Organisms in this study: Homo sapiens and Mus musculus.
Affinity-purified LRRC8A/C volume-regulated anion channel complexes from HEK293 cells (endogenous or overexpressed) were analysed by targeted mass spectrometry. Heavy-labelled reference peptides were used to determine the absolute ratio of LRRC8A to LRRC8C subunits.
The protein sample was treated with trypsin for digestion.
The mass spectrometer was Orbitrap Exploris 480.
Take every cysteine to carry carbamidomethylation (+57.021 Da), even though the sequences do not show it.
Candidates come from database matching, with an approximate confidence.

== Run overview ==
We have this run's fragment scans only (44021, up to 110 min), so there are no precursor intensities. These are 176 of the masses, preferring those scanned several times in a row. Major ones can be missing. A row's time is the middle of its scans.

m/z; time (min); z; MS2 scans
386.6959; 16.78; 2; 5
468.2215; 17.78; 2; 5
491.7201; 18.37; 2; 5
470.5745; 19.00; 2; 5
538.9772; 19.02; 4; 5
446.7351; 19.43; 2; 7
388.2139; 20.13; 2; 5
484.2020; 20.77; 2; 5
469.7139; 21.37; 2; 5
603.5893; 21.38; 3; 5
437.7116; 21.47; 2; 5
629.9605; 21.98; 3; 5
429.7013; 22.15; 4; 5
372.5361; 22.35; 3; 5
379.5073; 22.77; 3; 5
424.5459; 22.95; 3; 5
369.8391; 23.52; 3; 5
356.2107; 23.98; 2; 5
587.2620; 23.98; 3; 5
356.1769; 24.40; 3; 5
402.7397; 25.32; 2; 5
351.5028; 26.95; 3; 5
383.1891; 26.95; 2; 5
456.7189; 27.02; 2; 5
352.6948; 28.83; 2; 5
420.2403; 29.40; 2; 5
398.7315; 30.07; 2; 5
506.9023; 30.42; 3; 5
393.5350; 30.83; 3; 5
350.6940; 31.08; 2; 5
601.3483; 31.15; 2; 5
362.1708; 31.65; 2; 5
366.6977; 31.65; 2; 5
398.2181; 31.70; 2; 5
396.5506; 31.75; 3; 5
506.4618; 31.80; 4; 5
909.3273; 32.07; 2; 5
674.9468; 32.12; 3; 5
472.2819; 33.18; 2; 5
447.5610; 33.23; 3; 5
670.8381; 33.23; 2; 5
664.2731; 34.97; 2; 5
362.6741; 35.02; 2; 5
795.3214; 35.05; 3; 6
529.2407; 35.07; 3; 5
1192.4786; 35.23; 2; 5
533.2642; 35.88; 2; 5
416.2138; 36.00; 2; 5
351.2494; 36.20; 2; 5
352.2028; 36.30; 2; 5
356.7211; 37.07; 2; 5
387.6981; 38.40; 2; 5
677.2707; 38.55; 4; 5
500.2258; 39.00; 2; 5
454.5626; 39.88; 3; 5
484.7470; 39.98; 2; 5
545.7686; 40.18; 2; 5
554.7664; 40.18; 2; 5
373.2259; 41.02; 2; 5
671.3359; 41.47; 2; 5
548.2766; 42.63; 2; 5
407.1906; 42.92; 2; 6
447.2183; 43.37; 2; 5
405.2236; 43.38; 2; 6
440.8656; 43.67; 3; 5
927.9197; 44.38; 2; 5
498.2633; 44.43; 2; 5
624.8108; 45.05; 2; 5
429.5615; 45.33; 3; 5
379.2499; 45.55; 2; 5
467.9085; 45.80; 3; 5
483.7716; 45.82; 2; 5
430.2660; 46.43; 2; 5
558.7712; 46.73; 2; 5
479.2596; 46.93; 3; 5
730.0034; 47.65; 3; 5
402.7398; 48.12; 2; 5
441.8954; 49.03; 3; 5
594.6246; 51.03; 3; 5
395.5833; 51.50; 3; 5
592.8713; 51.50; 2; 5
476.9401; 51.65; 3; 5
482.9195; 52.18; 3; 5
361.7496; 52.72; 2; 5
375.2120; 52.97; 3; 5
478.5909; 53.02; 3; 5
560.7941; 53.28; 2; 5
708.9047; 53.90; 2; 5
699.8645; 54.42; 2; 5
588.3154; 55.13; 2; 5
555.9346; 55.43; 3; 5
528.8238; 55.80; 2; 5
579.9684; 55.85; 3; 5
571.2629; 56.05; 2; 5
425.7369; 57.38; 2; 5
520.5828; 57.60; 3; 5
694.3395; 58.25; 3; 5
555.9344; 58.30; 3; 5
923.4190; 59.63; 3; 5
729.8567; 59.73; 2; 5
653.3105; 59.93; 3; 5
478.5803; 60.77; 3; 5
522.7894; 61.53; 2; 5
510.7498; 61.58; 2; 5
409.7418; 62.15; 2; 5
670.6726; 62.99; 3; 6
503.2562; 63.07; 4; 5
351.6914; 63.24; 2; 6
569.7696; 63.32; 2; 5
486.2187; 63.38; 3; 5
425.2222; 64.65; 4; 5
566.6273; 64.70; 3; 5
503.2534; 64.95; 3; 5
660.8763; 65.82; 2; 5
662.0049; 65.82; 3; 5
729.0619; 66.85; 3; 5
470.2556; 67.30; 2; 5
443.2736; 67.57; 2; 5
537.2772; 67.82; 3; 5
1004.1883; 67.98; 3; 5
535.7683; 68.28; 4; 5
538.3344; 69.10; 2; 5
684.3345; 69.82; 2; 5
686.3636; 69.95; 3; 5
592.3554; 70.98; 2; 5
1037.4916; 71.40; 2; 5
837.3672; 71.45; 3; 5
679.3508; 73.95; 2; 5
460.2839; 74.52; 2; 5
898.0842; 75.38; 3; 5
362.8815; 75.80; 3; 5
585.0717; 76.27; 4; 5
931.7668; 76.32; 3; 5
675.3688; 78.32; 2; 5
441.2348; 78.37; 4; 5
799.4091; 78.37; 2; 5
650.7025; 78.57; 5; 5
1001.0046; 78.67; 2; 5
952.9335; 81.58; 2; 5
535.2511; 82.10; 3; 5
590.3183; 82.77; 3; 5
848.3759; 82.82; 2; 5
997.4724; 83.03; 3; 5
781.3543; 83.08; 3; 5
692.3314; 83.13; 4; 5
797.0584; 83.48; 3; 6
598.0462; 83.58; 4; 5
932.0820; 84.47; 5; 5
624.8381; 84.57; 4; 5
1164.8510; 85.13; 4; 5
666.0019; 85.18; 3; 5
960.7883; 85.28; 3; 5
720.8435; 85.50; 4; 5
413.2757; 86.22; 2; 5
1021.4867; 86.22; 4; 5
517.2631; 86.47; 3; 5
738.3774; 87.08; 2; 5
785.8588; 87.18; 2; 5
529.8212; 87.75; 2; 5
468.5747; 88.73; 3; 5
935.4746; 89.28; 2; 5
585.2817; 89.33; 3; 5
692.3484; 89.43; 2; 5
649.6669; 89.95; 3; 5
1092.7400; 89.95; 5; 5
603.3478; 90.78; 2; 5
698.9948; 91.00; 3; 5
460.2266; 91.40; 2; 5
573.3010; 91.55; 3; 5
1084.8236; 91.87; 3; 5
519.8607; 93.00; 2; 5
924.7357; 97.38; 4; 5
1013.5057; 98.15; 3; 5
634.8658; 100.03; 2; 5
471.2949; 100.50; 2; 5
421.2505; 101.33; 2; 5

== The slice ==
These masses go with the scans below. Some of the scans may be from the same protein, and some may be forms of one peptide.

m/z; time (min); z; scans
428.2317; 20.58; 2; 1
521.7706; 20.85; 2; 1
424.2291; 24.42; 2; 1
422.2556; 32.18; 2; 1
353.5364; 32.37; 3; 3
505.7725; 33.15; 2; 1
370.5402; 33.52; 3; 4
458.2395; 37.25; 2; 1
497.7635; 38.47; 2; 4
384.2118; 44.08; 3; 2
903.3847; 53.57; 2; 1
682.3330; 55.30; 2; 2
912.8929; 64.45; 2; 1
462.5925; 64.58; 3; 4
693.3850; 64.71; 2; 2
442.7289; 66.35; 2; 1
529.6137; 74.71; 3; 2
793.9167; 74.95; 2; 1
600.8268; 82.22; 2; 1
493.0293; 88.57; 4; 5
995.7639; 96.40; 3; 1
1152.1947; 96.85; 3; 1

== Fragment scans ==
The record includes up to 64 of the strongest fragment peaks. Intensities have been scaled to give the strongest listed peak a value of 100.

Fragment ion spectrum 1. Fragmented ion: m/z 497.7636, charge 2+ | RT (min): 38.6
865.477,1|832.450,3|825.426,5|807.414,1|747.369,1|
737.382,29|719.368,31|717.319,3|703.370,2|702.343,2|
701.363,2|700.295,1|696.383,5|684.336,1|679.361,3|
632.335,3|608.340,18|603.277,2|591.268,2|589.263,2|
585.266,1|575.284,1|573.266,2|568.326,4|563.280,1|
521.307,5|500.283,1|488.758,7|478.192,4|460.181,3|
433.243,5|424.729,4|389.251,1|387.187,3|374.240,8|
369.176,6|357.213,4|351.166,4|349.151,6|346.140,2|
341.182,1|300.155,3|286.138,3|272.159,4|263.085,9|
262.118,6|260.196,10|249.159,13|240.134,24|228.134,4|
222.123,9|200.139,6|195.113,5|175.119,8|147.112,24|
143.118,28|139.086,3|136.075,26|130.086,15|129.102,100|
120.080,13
First choice: EKESFNLK - almost certain
Protein: E3 ubiquitin-protein ligase BRE1B (RNF40, O75150)
Explained peaks:
120.080 → imm F
129.102 → y1-H2O
130.086 → y1-NH3
147.112 → y1
200.139 → internal NL-CO
228.134 → internal NL
240.134 → b2-H2O
260.196 → y2
262.118 → internal FN
349.151 → internal SFN
357.213 → y3-NH3
369.176 → b3-H2O
374.240 → y3
387.187 → b3
424.729 → y7-NH3²⁺
433.243 → y7²⁺
478.192 → internal ESFN
488.758 → parent-H2O²⁺
521.307 → y4
603.277 → b5-H2O
608.340 → y5
717.319 → b6-H2O
719.368 → y6-H2O
737.382 → y6
865.477 → y7

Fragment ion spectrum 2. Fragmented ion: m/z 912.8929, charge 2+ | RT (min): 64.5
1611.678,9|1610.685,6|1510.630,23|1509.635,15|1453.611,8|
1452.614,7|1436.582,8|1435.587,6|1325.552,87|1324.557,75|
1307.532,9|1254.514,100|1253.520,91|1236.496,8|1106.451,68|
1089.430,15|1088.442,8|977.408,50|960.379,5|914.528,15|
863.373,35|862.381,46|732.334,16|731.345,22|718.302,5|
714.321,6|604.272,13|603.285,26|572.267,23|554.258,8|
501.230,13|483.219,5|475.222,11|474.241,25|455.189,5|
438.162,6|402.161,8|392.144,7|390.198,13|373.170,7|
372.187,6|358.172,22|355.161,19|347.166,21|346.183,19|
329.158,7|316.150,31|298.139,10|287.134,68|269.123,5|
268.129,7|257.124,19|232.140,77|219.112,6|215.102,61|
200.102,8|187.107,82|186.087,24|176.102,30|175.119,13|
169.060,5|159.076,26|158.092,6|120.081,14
First choice: DVTGQAFEDMQEQNGR - almost certain
Protein: E3 ubiquitin-protein ligase BRE1B (RNF40, O75150)
Explained peaks:
120.081 → imm F
158.092 → y1-NH3
159.076 → internal TG
175.119 → y1
186.087 → internal GQ
187.107 → a2
200.102 → internal QA
215.102 → b2
219.112 → internal AF
232.140 → y2
257.124 → internal GQA
269.123 → internal TGQ-H2O
287.134 → internal TGQ
298.139 → b3-H2O
316.150 → b3
329.158 → y3-NH3
346.183 → y3
355.161 → b4-H2O
358.172 → internal TGQA
373.170 → b4
392.144 → internal FED
474.241 → y4
483.219 → b5-H2O
501.230 → b5
554.258 → b6-H2O
572.267 → b6
603.285 → y5
714.321 → y6-NH3
718.302 → y12-NH3²⁺
731.345 → y6
862.381 → y7
960.379 → y8-NH3
977.408 → y8
1088.442 → y9-H2O
1089.430 → y9-NH3
1106.451 → y9
1236.496 → y10-NH3
1253.520 → y10
1254.514 → y10 iso1
1307.532 → y11-NH3
1324.557 → y11
1325.552 → y11 iso1
1435.587 → y12-NH3
1436.582 → y12-NH3 iso1
1452.614 → y12
1453.611 → y12 iso1
1509.635 → y13
1510.630 → y13 iso1
1610.685 → y14
1611.678 → y14 iso1

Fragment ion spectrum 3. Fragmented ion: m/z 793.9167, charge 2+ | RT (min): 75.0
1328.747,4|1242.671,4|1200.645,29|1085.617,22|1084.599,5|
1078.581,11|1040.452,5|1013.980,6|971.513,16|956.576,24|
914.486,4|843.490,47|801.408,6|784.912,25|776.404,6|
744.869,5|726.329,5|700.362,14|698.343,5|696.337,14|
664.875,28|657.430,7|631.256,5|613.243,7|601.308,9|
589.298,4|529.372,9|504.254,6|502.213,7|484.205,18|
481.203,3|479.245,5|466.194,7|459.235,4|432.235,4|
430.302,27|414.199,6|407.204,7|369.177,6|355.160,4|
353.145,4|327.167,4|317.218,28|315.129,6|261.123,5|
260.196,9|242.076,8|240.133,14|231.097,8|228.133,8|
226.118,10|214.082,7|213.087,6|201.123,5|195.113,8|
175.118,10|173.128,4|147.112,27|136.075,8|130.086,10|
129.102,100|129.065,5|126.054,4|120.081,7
First choice: EEKDELGEQVLGLK - almost certain
Protein: E3 ubiquitin-protein ligase BRE1B (RNF40, O75150)
Explained peaks:
129.102 → y1-H2O
130.086 → y1-NH3
147.112 → y1
228.133 → internal QV
231.097 → a2
260.196 → y2
315.129 → internal GEQ
317.218 → y3
369.177 → b3-H2O
414.199 → internal GEQV
430.302 → y4
484.205 → b4-H2O
502.213 → b4
529.372 → y5
613.243 → b5-H2O
631.256 → b5
657.430 → y6
664.875 → y12²⁺
726.329 → b6-H2O
784.912 → parent-H2O²⁺
843.490 → y8
956.576 → y9
1040.452 → b9-H2O
1085.617 → y10
1200.645 → y11
1328.747 → y12

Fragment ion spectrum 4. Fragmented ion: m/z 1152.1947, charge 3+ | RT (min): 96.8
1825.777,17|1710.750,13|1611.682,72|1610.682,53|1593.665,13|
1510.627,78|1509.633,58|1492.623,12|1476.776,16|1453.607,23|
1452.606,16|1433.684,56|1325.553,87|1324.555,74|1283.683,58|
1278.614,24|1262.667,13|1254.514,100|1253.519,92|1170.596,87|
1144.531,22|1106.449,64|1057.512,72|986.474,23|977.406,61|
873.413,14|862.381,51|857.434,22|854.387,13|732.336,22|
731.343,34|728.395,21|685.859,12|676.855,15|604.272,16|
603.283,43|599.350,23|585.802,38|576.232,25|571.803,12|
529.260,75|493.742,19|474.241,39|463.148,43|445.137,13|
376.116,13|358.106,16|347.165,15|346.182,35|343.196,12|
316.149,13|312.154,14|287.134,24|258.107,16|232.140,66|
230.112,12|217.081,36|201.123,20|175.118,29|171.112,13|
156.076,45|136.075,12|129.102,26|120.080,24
Against scan 2, this peptide measures about 1629.79 Da heavier. Recurring here: that scan's y7, y8, y9, y10, y11, y12, y13 and y14.
First choice: LGATKQEEEALLSEMDVTGQAFEDMQEQNGR - almost certain
Protein: E3 ubiquitin-protein ligase BRE1B (RNF40, O75150)
Explained peaks:
120.080 → imm F
171.112 → b2
175.118 → y1
201.123 → internal LS
217.081 → internal SE
230.112 → internal GAT
232.140 → y2
258.107 → internal QE
287.134 → internal TGQ
316.149 → internal DVT
343.196 → b4
346.182 → y3
358.106 → internal EMD-H2O
376.116 → internal EMD
463.148 → internal SEMD
474.241 → y4
493.742 → b9²⁺
529.260 → b10²⁺
585.802 → b11²⁺
599.350 → b6
603.283 → y5
676.855 → b13-H2O²⁺
685.859 → b13²⁺
728.395 → b7
731.343 → y6
857.434 → b8
862.381 → y7
873.413 → b16²⁺
977.406 → y8
986.474 → b9
1057.512 → b10
1106.449 → y9
1170.596 → b11
1253.519 → y10
1254.514 → y10 iso1
1283.683 → b12
1324.555 → y11
1325.553 → y11 iso1
1452.606 → y12
1453.607 → y12 iso1
1509.633 → y13
1510.627 → y13 iso1
1593.665 → y14-NH3
1610.682 → y14
1611.682 → y14 iso1

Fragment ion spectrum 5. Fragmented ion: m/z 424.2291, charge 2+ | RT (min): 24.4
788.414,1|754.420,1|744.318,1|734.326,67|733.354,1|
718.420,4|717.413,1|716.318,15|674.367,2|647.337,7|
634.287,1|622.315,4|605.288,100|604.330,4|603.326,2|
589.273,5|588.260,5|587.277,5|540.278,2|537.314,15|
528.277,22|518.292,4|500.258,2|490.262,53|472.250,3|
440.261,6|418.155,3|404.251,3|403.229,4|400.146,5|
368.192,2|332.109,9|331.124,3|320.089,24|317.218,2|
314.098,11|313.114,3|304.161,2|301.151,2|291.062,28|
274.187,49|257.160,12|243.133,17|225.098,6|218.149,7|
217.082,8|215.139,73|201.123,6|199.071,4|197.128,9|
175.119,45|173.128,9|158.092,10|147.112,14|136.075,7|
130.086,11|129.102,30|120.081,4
First choice: LSENSVAK - highly likely
Protein: Vacuolar protein sorting-associated protein 8 homolog (VPS8, Q8N3P4)
Explained peaks:
129.102 → y1-H2O
130.086 → y1-NH3
147.112 → y1
173.128 → a2
201.123 → b2
218.149 → y2
317.218 → y3
404.251 → y4
518.292 → y5
647.337 → y6
Probably mixed in: LEDSEVR (2+, m/z 424.21): y1 175.119, b2 243.133, y2 274.187, y3 403.229, y4 490.262, y5 605.288, y6 734.326

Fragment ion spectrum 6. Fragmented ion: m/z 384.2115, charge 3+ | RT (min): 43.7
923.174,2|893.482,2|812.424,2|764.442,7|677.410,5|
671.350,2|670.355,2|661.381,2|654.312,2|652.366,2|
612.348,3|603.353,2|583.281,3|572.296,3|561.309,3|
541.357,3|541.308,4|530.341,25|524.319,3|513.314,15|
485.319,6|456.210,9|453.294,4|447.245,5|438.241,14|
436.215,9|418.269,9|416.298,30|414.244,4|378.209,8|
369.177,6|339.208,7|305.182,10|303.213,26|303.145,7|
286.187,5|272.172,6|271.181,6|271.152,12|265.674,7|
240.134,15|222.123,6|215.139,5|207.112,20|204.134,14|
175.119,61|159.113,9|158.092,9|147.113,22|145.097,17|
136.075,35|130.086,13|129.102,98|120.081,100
Compared with scan 1, this peptide measures about 156.10 Da heavier. Shifted by that mass: that scan's y1 to 303.213 (y2 here), y2 to 416.298 (y3 here), y3 to 530.341 (y4 here), y4 to 677.410 (y5 here), y5 to 764.442 (y6 here).
First choice: EKESFNLKR - almost certain
Protein: E3 ubiquitin-protein ligase BRE1B (RNF40, O75150)
Explained peaks:
120.081 → imm F
158.092 → y1-NH3
175.119 → y1
240.134 → b2-H2O
265.674 → y4²⁺
286.187 → y2-NH3
303.213 → y2
339.208 → y5²⁺
369.177 → b3-H2O
378.209 → parent-H2O³⁺
416.298 → y3
438.241 → y7-H2O²⁺
447.245 → y7²⁺
456.210 → b4-H2O
513.314 → y4-NH3
530.341 → y4
677.410 → y5
764.442 → y6
893.482 → y7

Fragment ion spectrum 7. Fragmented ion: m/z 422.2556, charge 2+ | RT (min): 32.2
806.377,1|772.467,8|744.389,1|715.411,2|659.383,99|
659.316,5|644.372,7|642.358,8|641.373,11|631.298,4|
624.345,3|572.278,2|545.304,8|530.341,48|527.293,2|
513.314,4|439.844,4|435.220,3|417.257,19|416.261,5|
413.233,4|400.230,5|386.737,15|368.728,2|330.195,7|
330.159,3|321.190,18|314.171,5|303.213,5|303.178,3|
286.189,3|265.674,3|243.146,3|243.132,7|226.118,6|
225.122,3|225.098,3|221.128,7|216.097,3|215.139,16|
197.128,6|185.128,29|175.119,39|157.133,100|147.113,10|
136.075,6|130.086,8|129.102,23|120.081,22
First choice: ALELNKR - almost certain
Protein: E3 ubiquitin-protein ligase BRE1B (RNF40, O75150)
Explained peaks:
157.133 → a2
175.119 → y1
185.128 → b2
215.139 → internal LE-CO
225.122 → internal LE-H2O
243.132 → internal LE
243.146 → internal NK
265.674 → y4²⁺
286.189 → y2-NH3
303.213 → y2
314.171 → b3
321.190 → y5-H2O²⁺
330.195 → y5²⁺
386.737 → y6²⁺
400.230 → y3-NH3
417.257 → y3
513.314 → y4-NH3
530.341 → y4
641.373 → y5-H2O
642.358 → y5-NH3
659.383 → y5
772.467 → y6

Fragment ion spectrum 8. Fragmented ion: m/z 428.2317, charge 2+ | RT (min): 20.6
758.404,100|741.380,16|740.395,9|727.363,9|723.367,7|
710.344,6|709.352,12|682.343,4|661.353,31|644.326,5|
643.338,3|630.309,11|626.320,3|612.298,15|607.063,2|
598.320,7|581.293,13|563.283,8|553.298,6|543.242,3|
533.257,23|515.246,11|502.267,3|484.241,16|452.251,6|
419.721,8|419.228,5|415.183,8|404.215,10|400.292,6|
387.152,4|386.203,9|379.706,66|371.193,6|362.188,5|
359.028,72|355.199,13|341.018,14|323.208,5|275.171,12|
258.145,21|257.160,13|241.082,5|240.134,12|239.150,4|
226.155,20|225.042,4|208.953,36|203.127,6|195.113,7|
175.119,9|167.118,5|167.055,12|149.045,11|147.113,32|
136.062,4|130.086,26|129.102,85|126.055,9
First choice: PPKEEQK - almost certain
Protein: Heat shock 70 kDa protein 4 (HSPA4, P34932)
Explained peaks:
129.102 → y1-H2O
130.086 → y1-NH3
147.113 → y1
167.118 → a2
195.113 → b2
226.155 → internal PK
257.160 → y2-H2O
258.145 → y2-NH3
275.171 → y2
323.208 → b3
355.199 → internal PKE
371.193 → y6-NH3²⁺
379.706 → y6²⁺
386.203 → y3-H2O
387.152 → internal EEQ
404.215 → y3
419.228 → parent-H2O²⁺
419.721 → parent-NH3²⁺
452.251 → b4
484.241 → internal PKEE
515.246 → y4-H2O
533.257 → y4
553.298 → a5
563.283 → b5-H2O
581.293 → b5
612.298 → internal PKEEQ
643.338 → y5-H2O
644.326 → y5-NH3
661.353 → y5
709.352 → b6
740.395 → y6-H2O
741.380 → y6-NH3
758.404 → y6

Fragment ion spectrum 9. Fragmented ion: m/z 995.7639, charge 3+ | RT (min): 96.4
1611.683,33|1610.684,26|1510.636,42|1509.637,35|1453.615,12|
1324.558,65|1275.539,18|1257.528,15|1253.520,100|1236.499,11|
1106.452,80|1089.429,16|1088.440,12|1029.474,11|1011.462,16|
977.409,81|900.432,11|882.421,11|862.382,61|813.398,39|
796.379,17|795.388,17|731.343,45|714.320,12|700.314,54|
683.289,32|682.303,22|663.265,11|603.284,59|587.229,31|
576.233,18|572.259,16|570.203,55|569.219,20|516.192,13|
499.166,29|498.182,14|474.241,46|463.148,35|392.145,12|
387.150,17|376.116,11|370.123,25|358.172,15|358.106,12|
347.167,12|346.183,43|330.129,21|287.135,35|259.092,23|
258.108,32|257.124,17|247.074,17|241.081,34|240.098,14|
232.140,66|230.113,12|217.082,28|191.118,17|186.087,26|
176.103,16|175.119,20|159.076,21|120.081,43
First choice: QEEEALLSEMDVTGQAFEDMQEQNGR with an M+1 precursor - more likely than not; alternatively QEEEALLSEMDVTGQ(+0.98)AFEDMQEQNGR - less likely
The extra dalton could be deamidation or an isotope peak.
Protein: E3 ubiquitin-protein ligase BRE1B (RNF40, O75150)
Explained peaks for the first candidate:
120.081 → imm F
159.076 → internal TG
175.119 → y1
186.087 → internal GQ
217.082 → internal SE
230.113 → a2
232.140 → y2
240.098 → b2-H2O
241.081 → b2-NH3
247.074 → internal MD
257.124 → internal GQA
258.108 → b2
259.092 → internal EE
287.135 → internal TGQ
330.129 → internal EEA
346.183 → y3
358.106 → internal EMD-H2O
358.172 → internal TGQA
370.123 → b3-NH3
376.116 → internal EMD
387.150 → b3
392.145 → internal FED
463.148 → internal SEMD
474.241 → y4
498.182 → b4-H2O
499.166 → b4-NH3
516.192 → b4
569.219 → b5-H2O
570.203 → b5-NH3
587.229 → b5
603.284 → y5
682.303 → b6-H2O
683.289 → b6-NH3
700.314 → b6
714.320 → y6-NH3
731.343 → y6
795.388 → b7-H2O
813.398 → b7
862.382 → y7
882.421 → b8-H2O
900.432 → b8
977.409 → y8
1011.462 → b9-H2O
1029.474 → b9
1088.440 → y9-H2O
1089.429 → y9-NH3
1106.452 → y9
1236.499 → y10-NH3
1253.520 → y10
1257.528 → b11-H2O
1275.539 → b11
1324.558 → y11
1509.637 → y13
1510.636 → y13 iso1
1610.684 → y14
1611.683 → y14 iso1

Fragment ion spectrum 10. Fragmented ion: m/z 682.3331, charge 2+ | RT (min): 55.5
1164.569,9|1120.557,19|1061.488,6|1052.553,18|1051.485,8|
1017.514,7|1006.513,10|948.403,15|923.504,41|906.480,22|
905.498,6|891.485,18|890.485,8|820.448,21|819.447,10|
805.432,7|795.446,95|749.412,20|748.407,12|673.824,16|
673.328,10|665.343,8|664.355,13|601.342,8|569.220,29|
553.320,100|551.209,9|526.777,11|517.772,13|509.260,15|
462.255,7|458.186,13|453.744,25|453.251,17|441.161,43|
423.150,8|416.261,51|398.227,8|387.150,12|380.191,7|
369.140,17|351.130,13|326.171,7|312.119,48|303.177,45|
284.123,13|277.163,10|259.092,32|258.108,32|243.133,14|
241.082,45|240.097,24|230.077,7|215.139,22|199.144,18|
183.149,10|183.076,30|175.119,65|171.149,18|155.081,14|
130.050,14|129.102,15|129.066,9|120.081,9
First choice: (-17.03)-QAEEQIEHLQR - almost certain
Protein: E3 ubiquitin-protein ligase BRE1B (RNF40, O75150)
Explained peaks:
155.081 → a2
175.119 → y1
183.076 → b2
215.139 → internal IE-CO
240.097 → internal EQ-H2O
241.082 → internal EE-H2O
243.133 → internal IE
258.108 → internal EQ
259.092 → internal EE
284.123 → a3
303.177 → y2
312.119 → b3
369.140 → internal EEQ-H2O
380.191 → internal IEH
387.150 → internal EEQ
398.227 → y6²⁺
416.261 → y3
423.150 → b4-H2O
441.161 → b4
453.251 → y7-H2O²⁺
453.744 → y7-NH3²⁺
458.186 → internal AEEQ
462.255 → y7²⁺
517.772 → y8-H2O²⁺
526.777 → y8²⁺
551.209 → b5-H2O
553.320 → y4
569.220 → b5
664.355 → y5-H2O
673.328 → parent-H2O²⁺
673.824 → parent-NH3²⁺
795.446 → y6
905.498 → y7-H2O
906.480 → y7-NH3
923.504 → y7
948.403 → b8
1052.553 → y8
1061.488 → b9
1164.569 → y9-NH3

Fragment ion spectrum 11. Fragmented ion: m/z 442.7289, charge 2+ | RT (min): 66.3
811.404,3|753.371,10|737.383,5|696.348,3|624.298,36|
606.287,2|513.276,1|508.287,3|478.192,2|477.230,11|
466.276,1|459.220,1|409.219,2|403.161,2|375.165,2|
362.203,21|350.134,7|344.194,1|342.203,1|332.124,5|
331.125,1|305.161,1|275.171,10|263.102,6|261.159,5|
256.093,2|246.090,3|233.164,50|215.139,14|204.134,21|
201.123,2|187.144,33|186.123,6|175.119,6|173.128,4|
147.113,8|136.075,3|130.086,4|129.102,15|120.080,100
First choice: FIFDSAGK - almost certain
Protein: Intraflagellar transport protein 27 homolog (IFT27, Q9BW83)
Explained peaks:
120.080 → imm F
129.102 → y1-H2O
130.086 → y1-NH3
147.113 → y1
186.123 → y2-H2O
204.134 → y2
233.164 → a2
261.159 → b2
263.102 → internal FD
275.171 → y3
331.125 → internal DSAG
332.124 → internal FDS-H2O
344.194 → y4-H2O
350.134 → internal FDS
362.203 → y4
459.220 → y5-H2O
477.230 → y5
606.287 → y6-H2O
624.298 → y6
737.383 → y7

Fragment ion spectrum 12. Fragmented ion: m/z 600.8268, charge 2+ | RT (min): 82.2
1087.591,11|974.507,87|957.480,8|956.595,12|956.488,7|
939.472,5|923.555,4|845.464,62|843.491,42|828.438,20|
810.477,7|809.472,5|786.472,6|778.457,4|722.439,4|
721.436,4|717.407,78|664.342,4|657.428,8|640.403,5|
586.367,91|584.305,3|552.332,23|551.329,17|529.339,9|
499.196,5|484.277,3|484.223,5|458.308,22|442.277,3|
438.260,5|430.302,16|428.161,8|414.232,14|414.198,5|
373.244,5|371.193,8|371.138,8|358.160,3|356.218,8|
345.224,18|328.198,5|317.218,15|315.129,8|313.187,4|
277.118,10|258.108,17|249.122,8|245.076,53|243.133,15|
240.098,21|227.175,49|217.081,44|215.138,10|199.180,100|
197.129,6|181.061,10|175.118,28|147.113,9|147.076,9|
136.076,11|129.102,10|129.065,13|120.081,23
Against scan 3, this peptide measures about 386.18 Da lighter. Recurring here: that scan's y1, y3, y4, y6 and y8. Shifted by that mass: scan 3's b5 to 245.076 (b2 here).
First choice: DELGEQVLGLK - almost certain
Protein: E3 ubiquitin-protein ligase BRE1B (RNF40, O75150)
Explained peaks:
129.102 → y1-H2O
147.113 → y1
217.081 → a2
245.076 → b2
317.218 → y3
358.160 → b3
430.302 → y4
640.403 → y6-NH3
657.428 → y6
786.472 → y7
843.491 → y8
Probably mixed in: LLEQMGALAVR (2+, m/z 600.84): y1 175.118, b2 227.175, y3 345.224, b3 356.218, y4 458.308, b4 484.277, y6 586.367, y7 717.407, y8 845.464, y9 974.507, y10 1087.591

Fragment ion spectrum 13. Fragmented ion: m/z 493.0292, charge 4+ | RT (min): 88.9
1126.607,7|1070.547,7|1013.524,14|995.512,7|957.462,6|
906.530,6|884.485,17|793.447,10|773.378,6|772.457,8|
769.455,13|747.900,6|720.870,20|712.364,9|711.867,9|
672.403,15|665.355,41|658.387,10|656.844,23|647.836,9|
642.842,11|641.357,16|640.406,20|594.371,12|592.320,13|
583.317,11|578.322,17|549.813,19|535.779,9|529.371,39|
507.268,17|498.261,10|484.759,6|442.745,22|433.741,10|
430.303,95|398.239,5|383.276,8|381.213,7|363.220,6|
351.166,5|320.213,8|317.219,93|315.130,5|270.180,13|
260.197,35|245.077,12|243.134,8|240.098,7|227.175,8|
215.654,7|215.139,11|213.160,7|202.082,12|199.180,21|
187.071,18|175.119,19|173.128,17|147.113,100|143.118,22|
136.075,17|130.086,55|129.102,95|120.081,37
Relative to scan 3, this peptide measures about 382.27 Da heavier. Recurring here: that scan's y1, y2, y3, y4 and y5. Shifted by that mass: scan 3's b4 to 884.485 (b7 here), b5 to 1013.524 (b8 here).
First choice: LLREEKDELGEQVLGLK - almost certain
Protein: E3 ubiquitin-protein ligase BRE1B (RNF40, O75150)
Explained peaks:
129.102 → y1-H2O
130.086 → y1-NH3
147.113 → y1
187.071 → internal GE
199.180 → a2
213.160 → internal VL
215.139 → internal EL-CO
215.654 → y4²⁺
227.175 → b2
243.134 → internal EL
245.077 → internal DE
260.197 → y2
270.180 → internal VLG
315.130 → internal GEQ
317.219 → y3
383.276 → b3
398.239 → internal QVLG
430.303 → y4
433.741 → b7-H2O²⁺
442.745 → b7²⁺
498.261 → b8-H2O²⁺
507.268 → b8²⁺
529.371 → y5
583.317 → b10-H2O²⁺
592.320 → b10²⁺
640.406 → y6-NH3
641.357 → b5
647.836 → b11-H2O²⁺
656.844 → b11²⁺
711.867 → b12-H2O²⁺
712.364 → b12-H2O²⁺ iso1
720.870 → b12²⁺
769.455 → b6
884.485 → b7
995.512 → b8-H2O
1013.524 → b8
1126.607 → b9

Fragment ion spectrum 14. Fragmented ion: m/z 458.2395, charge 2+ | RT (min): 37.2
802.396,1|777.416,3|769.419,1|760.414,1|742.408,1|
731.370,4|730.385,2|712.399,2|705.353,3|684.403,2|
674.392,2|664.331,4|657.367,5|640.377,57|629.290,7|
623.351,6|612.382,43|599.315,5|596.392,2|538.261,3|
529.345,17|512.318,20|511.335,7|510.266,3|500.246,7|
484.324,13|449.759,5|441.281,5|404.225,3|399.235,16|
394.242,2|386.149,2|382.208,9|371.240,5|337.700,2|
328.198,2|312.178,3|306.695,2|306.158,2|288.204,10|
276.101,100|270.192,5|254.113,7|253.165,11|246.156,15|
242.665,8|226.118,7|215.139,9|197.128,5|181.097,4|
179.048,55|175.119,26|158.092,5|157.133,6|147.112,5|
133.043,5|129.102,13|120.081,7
First choice: LREIQPC - almost certain
Protein: E3 ubiquitin-protein ligase BRE1B (RNF40, O75150)
Explained peaks:
133.043 → imm C(cam)
179.048 → y1
226.118 → internal QP
253.165 → b2-NH3
270.192 → b2
276.101 → y2
312.178 → b5-NH3²⁺
371.240 → a3
382.208 → b3-NH3
386.149 → y3-H2O
399.235 → b3
484.324 → a4
512.318 → b4
612.382 → a5
623.351 → b5-NH3
640.377 → b5

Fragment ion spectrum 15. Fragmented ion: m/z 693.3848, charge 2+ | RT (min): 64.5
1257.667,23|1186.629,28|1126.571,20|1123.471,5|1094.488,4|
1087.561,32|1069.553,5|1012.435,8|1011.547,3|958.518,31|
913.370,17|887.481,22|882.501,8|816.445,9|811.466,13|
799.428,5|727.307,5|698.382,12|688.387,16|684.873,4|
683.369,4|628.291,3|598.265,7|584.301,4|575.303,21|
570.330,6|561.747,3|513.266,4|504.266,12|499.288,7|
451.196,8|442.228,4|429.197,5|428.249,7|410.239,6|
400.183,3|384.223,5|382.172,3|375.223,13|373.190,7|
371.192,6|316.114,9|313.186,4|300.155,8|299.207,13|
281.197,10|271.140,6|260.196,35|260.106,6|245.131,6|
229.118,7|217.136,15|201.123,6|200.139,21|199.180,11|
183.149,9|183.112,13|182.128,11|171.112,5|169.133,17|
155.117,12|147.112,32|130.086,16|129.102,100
First choice: KAVEAAQLAEDLK - almost certain
Protein: E3 ubiquitin-protein ligase BRE1B (RNF40, O75150)
Explained peaks:
129.102 → y1-H2O
130.086 → y1-NH3
147.112 → y1
171.112 → internal AV
182.128 → b2-H2O
183.112 → b2-NH3
200.139 → b2
201.123 → internal VE-CO
229.118 → internal VE
260.196 → y2
271.140 → internal AAQ
281.197 → b3-H2O
299.207 → b3
300.155 → internal AVE
313.186 → internal AQL
316.114 → internal AED
371.192 → internal AVEA
375.223 → y3
384.223 → internal AAQL
400.183 → internal EAAQ
410.239 → b4-H2O
428.249 → b4
429.197 → internal LAED
442.228 → internal QLAE
499.288 → b5
504.266 → y4
575.303 → y5
684.873 → parent-NH3²⁺
688.387 → y6
698.382 → b7
811.466 → b8
816.445 → y7
882.501 → b9
887.481 → y8
958.518 → y9
1011.547 → b10
1069.553 → y10-H2O
1087.561 → y10
1126.571 → b11
1186.629 → y11
1257.667 → y12
Probably mixed in: LMQVGEEFCGSK (2+, m/z 692.81): b2 245.131, b3 373.190, y4 451.196, y5 598.265, y6 727.307, y8 913.370, y9 1012.435

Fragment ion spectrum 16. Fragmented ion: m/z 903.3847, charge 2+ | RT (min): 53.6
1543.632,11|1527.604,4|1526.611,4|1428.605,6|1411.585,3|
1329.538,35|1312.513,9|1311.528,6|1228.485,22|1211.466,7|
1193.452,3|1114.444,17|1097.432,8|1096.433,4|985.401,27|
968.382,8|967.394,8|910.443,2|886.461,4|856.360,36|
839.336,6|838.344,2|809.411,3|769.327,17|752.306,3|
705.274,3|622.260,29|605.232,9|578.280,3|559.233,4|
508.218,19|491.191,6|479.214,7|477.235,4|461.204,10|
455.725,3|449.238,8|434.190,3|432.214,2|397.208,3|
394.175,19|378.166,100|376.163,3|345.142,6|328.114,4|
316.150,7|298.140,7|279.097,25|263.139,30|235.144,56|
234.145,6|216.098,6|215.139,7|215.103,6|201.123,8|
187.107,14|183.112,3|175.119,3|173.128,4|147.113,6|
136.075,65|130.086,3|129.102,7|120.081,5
First choice: VYDVTNEESFNNCSK - almost certain
Protein: Intraflagellar transport protein 27 homolog (IFT27, Q9BW83)
Explained peaks:
120.081 → imm F
129.102 → y1-H2O
130.086 → y1-NH3
136.075 → imm Y
147.113 → y1
173.128 → internal VT-CO
183.112 → internal VT-H2O
187.107 → internal DV-CO
201.123 → internal VT
215.103 → internal DV
216.098 → internal TN
234.145 → y2
235.144 → a2
263.139 → b2
279.097 → internal YD
298.140 → internal DVT-H2O
316.150 → internal DVT
345.142 → internal TNE
376.163 → y3-H2O
378.166 → b3
394.175 → y3
449.238 → a4
477.235 → b4
479.214 → internal YDVT
491.191 → y4-NH3
508.218 → y4
578.280 → b5
605.232 → y5-NH3
622.260 → y5
752.306 → y6-NH3
769.327 → y6
838.344 → y7-H2O
839.336 → y7-NH3
856.360 → y7
967.394 → y8-H2O
968.382 → y8-NH3
985.401 → y8
1096.433 → y9-H2O
1114.444 → y9
1211.466 → y10-NH3
1228.485 → y10
1311.528 → y11-H2O
1312.513 → y11-NH3
1329.538 → y11
1411.585 → y12-NH3
1428.605 → y12
1526.611 → y13-NH3
1527.604 → y13-NH3 iso1
1543.632 → y13

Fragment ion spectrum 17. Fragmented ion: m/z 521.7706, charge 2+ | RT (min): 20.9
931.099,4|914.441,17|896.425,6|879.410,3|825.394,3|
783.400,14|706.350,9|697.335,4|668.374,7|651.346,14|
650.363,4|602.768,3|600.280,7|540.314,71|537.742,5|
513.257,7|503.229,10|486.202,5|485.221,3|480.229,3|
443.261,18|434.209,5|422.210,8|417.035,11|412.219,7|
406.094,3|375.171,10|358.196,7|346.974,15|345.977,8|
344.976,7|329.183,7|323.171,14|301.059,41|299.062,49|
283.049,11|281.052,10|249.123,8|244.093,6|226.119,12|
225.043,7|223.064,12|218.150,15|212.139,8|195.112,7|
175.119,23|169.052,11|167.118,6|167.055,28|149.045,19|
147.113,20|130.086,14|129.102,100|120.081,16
First choice: KMDQPPQAK - almost certain
Protein: Heat shock 70 kDa protein 4 (HSPA4, P34932)
Explained peaks:
129.102 → y1-H2O
130.086 → y1-NH3
147.113 → y1
218.150 → y2
323.171 → internal QPP
329.183 → y3-NH3
375.171 → b3
443.261 → y4
485.221 → b4-H2O
486.202 → b4-NH3
503.229 → b4
513.257 → parent-NH3²⁺
540.314 → y5
600.280 → b5
651.346 → y6-NH3
668.374 → y6
697.335 → b6
783.400 → y7
825.394 → b7
879.410 → b8-NH3
896.425 → b8
914.441 → y8

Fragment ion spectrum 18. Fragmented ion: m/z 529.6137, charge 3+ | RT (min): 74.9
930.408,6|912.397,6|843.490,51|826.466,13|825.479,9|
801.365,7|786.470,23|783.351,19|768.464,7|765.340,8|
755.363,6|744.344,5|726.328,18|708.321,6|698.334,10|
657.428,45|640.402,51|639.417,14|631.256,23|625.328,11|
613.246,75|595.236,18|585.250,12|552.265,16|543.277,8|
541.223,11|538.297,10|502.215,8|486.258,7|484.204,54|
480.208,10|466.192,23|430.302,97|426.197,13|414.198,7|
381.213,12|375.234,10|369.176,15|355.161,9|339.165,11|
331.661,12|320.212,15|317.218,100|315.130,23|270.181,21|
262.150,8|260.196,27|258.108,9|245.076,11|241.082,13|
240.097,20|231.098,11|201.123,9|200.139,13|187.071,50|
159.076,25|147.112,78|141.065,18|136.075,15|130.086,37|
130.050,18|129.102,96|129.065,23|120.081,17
The same neutral mass as scan 3, at another charge and at about the same time. The peaks in common include scan 3's b4, b5, y1, y2, y3, y4, y6 and y8.
First choice: EEKDELGEQVLGLK - almost certain
Protein: E3 ubiquitin-protein ligase BRE1B (RNF40, O75150)
Explained peaks:
129.102 → y1-H2O
130.086 → y1-NH3
147.112 → y1
159.076 → internal GE-CO
187.071 → internal GE
231.098 → a2
240.097 → internal EQ-H2O
241.082 → b2-H2O
245.076 → internal DE
258.108 → internal EQ
260.196 → y2
270.181 → internal VLG
315.130 → internal GEQ
317.218 → y3
369.176 → b3-H2O
414.198 → internal GEQV
430.302 → y4
484.204 → b4-H2O
486.258 → internal KDEL
502.215 → b4
613.246 → b5-H2O
631.256 → b5
640.402 → y6-NH3
657.428 → y6
726.328 → b6-H2O
744.344 → b6
768.464 → y7-H2O
783.351 → b7-H2O
786.470 → y7
801.365 → b7
825.479 → y8-H2O
826.466 → y8-NH3
843.490 → y8
912.397 → b8-H2O
930.408 → b8

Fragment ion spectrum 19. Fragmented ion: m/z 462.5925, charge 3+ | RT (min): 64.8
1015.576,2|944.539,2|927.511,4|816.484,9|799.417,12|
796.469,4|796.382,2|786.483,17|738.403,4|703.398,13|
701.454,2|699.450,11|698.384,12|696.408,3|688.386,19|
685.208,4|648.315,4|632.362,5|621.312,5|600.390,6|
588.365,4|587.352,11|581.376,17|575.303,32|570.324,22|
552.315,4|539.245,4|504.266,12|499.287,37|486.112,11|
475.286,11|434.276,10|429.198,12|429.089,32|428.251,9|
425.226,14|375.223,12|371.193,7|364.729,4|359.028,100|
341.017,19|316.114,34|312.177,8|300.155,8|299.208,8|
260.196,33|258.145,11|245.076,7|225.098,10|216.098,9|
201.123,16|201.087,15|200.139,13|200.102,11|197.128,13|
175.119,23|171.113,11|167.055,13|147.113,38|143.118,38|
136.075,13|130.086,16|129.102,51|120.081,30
The same neutral mass as scan 15, in a different charge state and at about the same time. The peaks in common include that scan's b5, b7, y1, y2, y3, y4, y5 and y6.
First choice: KAVEAAQLAEDLK - almost certain
Protein: E3 ubiquitin-protein ligase BRE1B (RNF40, O75150)
Explained peaks:
129.102 → y1-H2O
130.086 → y1-NH3
147.113 → y1
200.139 → b2
260.196 → y2
299.208 → b3
300.155 → internal AVE
316.114 → internal AED
371.193 → internal AVEA
375.223 → y3
428.251 → b4
429.198 → internal LAED
499.287 → b5
504.266 → y4
552.315 → b6-H2O
570.324 → b6
575.303 → y5
688.386 → y6
698.384 → b7
799.417 → y7-NH3

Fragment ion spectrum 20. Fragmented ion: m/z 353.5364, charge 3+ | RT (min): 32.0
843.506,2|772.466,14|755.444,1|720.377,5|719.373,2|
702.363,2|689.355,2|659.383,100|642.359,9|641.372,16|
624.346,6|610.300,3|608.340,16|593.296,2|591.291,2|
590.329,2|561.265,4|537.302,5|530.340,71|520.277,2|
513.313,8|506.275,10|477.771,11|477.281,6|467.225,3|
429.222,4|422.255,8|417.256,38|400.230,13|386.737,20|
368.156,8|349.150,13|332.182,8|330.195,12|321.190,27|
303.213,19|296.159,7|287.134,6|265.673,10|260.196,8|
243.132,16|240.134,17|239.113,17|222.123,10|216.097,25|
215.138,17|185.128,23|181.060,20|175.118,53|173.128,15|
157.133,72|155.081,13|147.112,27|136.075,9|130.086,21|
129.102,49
Against scan 7, this peptide measures about 215.09 Da heavier. Shared peaks include that scan's y2, y3, y4, y4²⁺, y5, y5²⁺, y6 and y6²⁺.
First choice: SQALELNKR - almost certain
Protein: E3 ubiquitin-protein ligase BRE1B (RNF40, O75150)
Explained peaks:
157.133 → internal AL-CO
175.118 → y1
185.128 → internal AL
215.138 → internal LE-CO
216.097 → b2
243.132 → internal LE
265.673 → y4²⁺
287.134 → b3
303.213 → y2
321.190 → y5-H2O²⁺
330.195 → y5²⁺
386.737 → y6²⁺
400.230 → y3-NH3
417.256 → y3
422.255 → y7²⁺
477.281 → y8-H2O²⁺
477.771 → y8-NH3²⁺
513.313 → y4-NH3
530.340 → y4
641.372 → y5-H2O
642.359 → y5-NH3
659.383 → y5
755.444 → y6-NH3
772.466 → y6
843.506 → y7

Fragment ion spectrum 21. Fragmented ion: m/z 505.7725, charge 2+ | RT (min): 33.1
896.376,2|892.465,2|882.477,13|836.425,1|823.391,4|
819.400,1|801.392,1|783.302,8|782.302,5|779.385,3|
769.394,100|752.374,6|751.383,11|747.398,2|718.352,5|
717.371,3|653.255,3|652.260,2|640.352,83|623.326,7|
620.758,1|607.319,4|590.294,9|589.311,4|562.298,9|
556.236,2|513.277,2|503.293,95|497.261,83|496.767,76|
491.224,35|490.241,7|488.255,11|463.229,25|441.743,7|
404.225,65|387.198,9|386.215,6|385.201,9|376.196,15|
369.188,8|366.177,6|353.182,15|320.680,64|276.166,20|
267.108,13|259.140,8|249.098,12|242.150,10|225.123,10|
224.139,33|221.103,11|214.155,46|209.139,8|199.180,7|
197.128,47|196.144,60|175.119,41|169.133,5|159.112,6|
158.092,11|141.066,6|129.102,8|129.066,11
First choice: QLEHVQTR - almost certain
Protein: E3 ubiquitin-protein ligase BRE1B (RNF40, O75150)
Explained peaks:
158.092 → y1-NH3
175.119 → y1
214.155 → a2
224.139 → b2-H2O
225.123 → b2-NH3
242.150 → b2
249.098 → internal EH-H2O
259.140 → y2-NH3
267.108 → internal EH
276.166 → y2
320.680 → y5²⁺
353.182 → b3-H2O
366.177 → internal EHV
376.196 → y6-H2O²⁺
385.201 → y6²⁺
386.215 → y3-H2O
387.198 → y3-NH3
404.225 → y3
441.743 → y7²⁺
490.241 → b4-H2O
491.224 → b4-NH3
496.767 → parent-H2O²⁺
497.261 → parent-NH3²⁺
503.293 → y4
589.311 → b5-H2O
590.294 → b5-NH3
607.319 → b5
623.326 → y5-NH3
640.352 → y5
717.371 → b6-H2O
718.352 → b6-NH3
751.383 → y6-H2O
752.374 → y6-NH3
769.394 → y6
819.400 → b7-NH3
836.425 → b7
882.477 → y7

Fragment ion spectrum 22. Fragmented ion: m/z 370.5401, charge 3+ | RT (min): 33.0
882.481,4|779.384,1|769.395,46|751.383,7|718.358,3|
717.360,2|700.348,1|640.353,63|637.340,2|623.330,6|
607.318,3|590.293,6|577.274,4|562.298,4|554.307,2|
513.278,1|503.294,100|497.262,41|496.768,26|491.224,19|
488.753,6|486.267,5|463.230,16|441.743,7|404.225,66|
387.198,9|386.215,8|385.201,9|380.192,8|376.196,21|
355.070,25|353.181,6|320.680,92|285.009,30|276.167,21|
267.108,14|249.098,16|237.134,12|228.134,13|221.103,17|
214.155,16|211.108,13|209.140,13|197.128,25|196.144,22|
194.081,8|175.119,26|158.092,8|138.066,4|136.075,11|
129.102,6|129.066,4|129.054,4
Relative to scan 21, this peptide measures about 99.07 Da heavier. The peaks in common include that scan's y3, y4, y5, y5²⁺, y6, y6²⁺, y7 and y7²⁺.
First choice: VQLEHVQTR - almost certain
Protein: E3 ubiquitin-protein ligase BRE1B (RNF40, O75150)
Explained peaks:
158.092 → y1-NH3
175.119 → y1
209.140 → internal HV-CO
211.108 → b2-NH3
228.134 → b2
237.134 → internal HV
249.098 → internal EH-H2O
267.108 → internal EH
276.167 → y2
320.680 → y5²⁺
376.196 → y6-H2O²⁺
380.192 → internal LEH
385.201 → y6²⁺
386.215 → y3-H2O
387.198 → y3-NH3
404.225 → y3
441.743 → y7²⁺
486.267 → y4-NH3
496.768 → y8-H2O²⁺
497.262 → y8-NH3²⁺
503.294 → y4
590.293 → b5-NH3
607.318 → b5
623.330 → y5-NH3
640.353 → y5
751.383 → y6-H2O
769.395 → y6
882.481 → y7

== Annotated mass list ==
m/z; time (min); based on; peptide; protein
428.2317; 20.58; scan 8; PPKEEQK; HSPA4
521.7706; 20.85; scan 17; KMDQPPQAK; HSPA4
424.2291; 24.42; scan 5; LSENSVAK; VPS8
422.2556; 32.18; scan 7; ALELNKR; RNF40
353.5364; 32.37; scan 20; SQALELNKR; RNF40
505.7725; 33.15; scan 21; QLEHVQTR; RNF40
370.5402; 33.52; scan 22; VQLEHVQTR; RNF40
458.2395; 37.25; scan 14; LREIQPC; RNF40
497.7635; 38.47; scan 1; EKESFNLK; RNF40
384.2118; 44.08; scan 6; EKESFNLKR; RNF40
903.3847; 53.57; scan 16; VYDVTNEESFNNCSK; IFT27
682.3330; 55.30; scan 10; (-17.03)-QAEEQIEHLQR; RNF40
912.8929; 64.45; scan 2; DVTGQAFEDMQEQNGR; RNF40
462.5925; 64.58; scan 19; KAVEAAQLAEDLK; RNF40
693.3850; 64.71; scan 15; KAVEAAQLAEDLK; RNF40
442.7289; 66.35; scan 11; FIFDSAGK; IFT27
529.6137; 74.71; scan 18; EEKDELGEQVLGLK; RNF40
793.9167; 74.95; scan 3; EEKDELGEQVLGLK; RNF40
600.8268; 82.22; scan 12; DELGEQVLGLK; RNF40
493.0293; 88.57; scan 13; LLREEKDELGEQVLGLK; RNF40
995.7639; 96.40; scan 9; QEEEALLSEMDVTGQAFEDMQEQNGR with an M+1 precursor (uncertain); RNF40
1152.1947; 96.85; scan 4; LGATKQEEEALLSEMDVTGQAFEDMQEQNGR; RNF40

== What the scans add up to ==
- Scans 1, 2, 3, 4, 6, 7, 9, 10, 12, 13, 14, 15, 18, 19, 20, 21 and 22: 15 peptides of E3 ubiquitin-protein ligase BRE1B (RNF40, O75150). These scans cover residues 732-742, 744-774, 802-818, 853-890 and 899-907 of its 1001 residues.
- Scans 8 and 17: 2 peptides of Heat shock 70 kDa protein 4 (HSPA4, P34932). These scans cover residues 560-568 and 792-798 of its 840 residues.
- Scans 11 and 16: 2 peptides of Intraflagellar transport protein 27 homolog (IFT27, Q9BW83). These scans cover residues 61-68 and 88-102 of its 186 residues.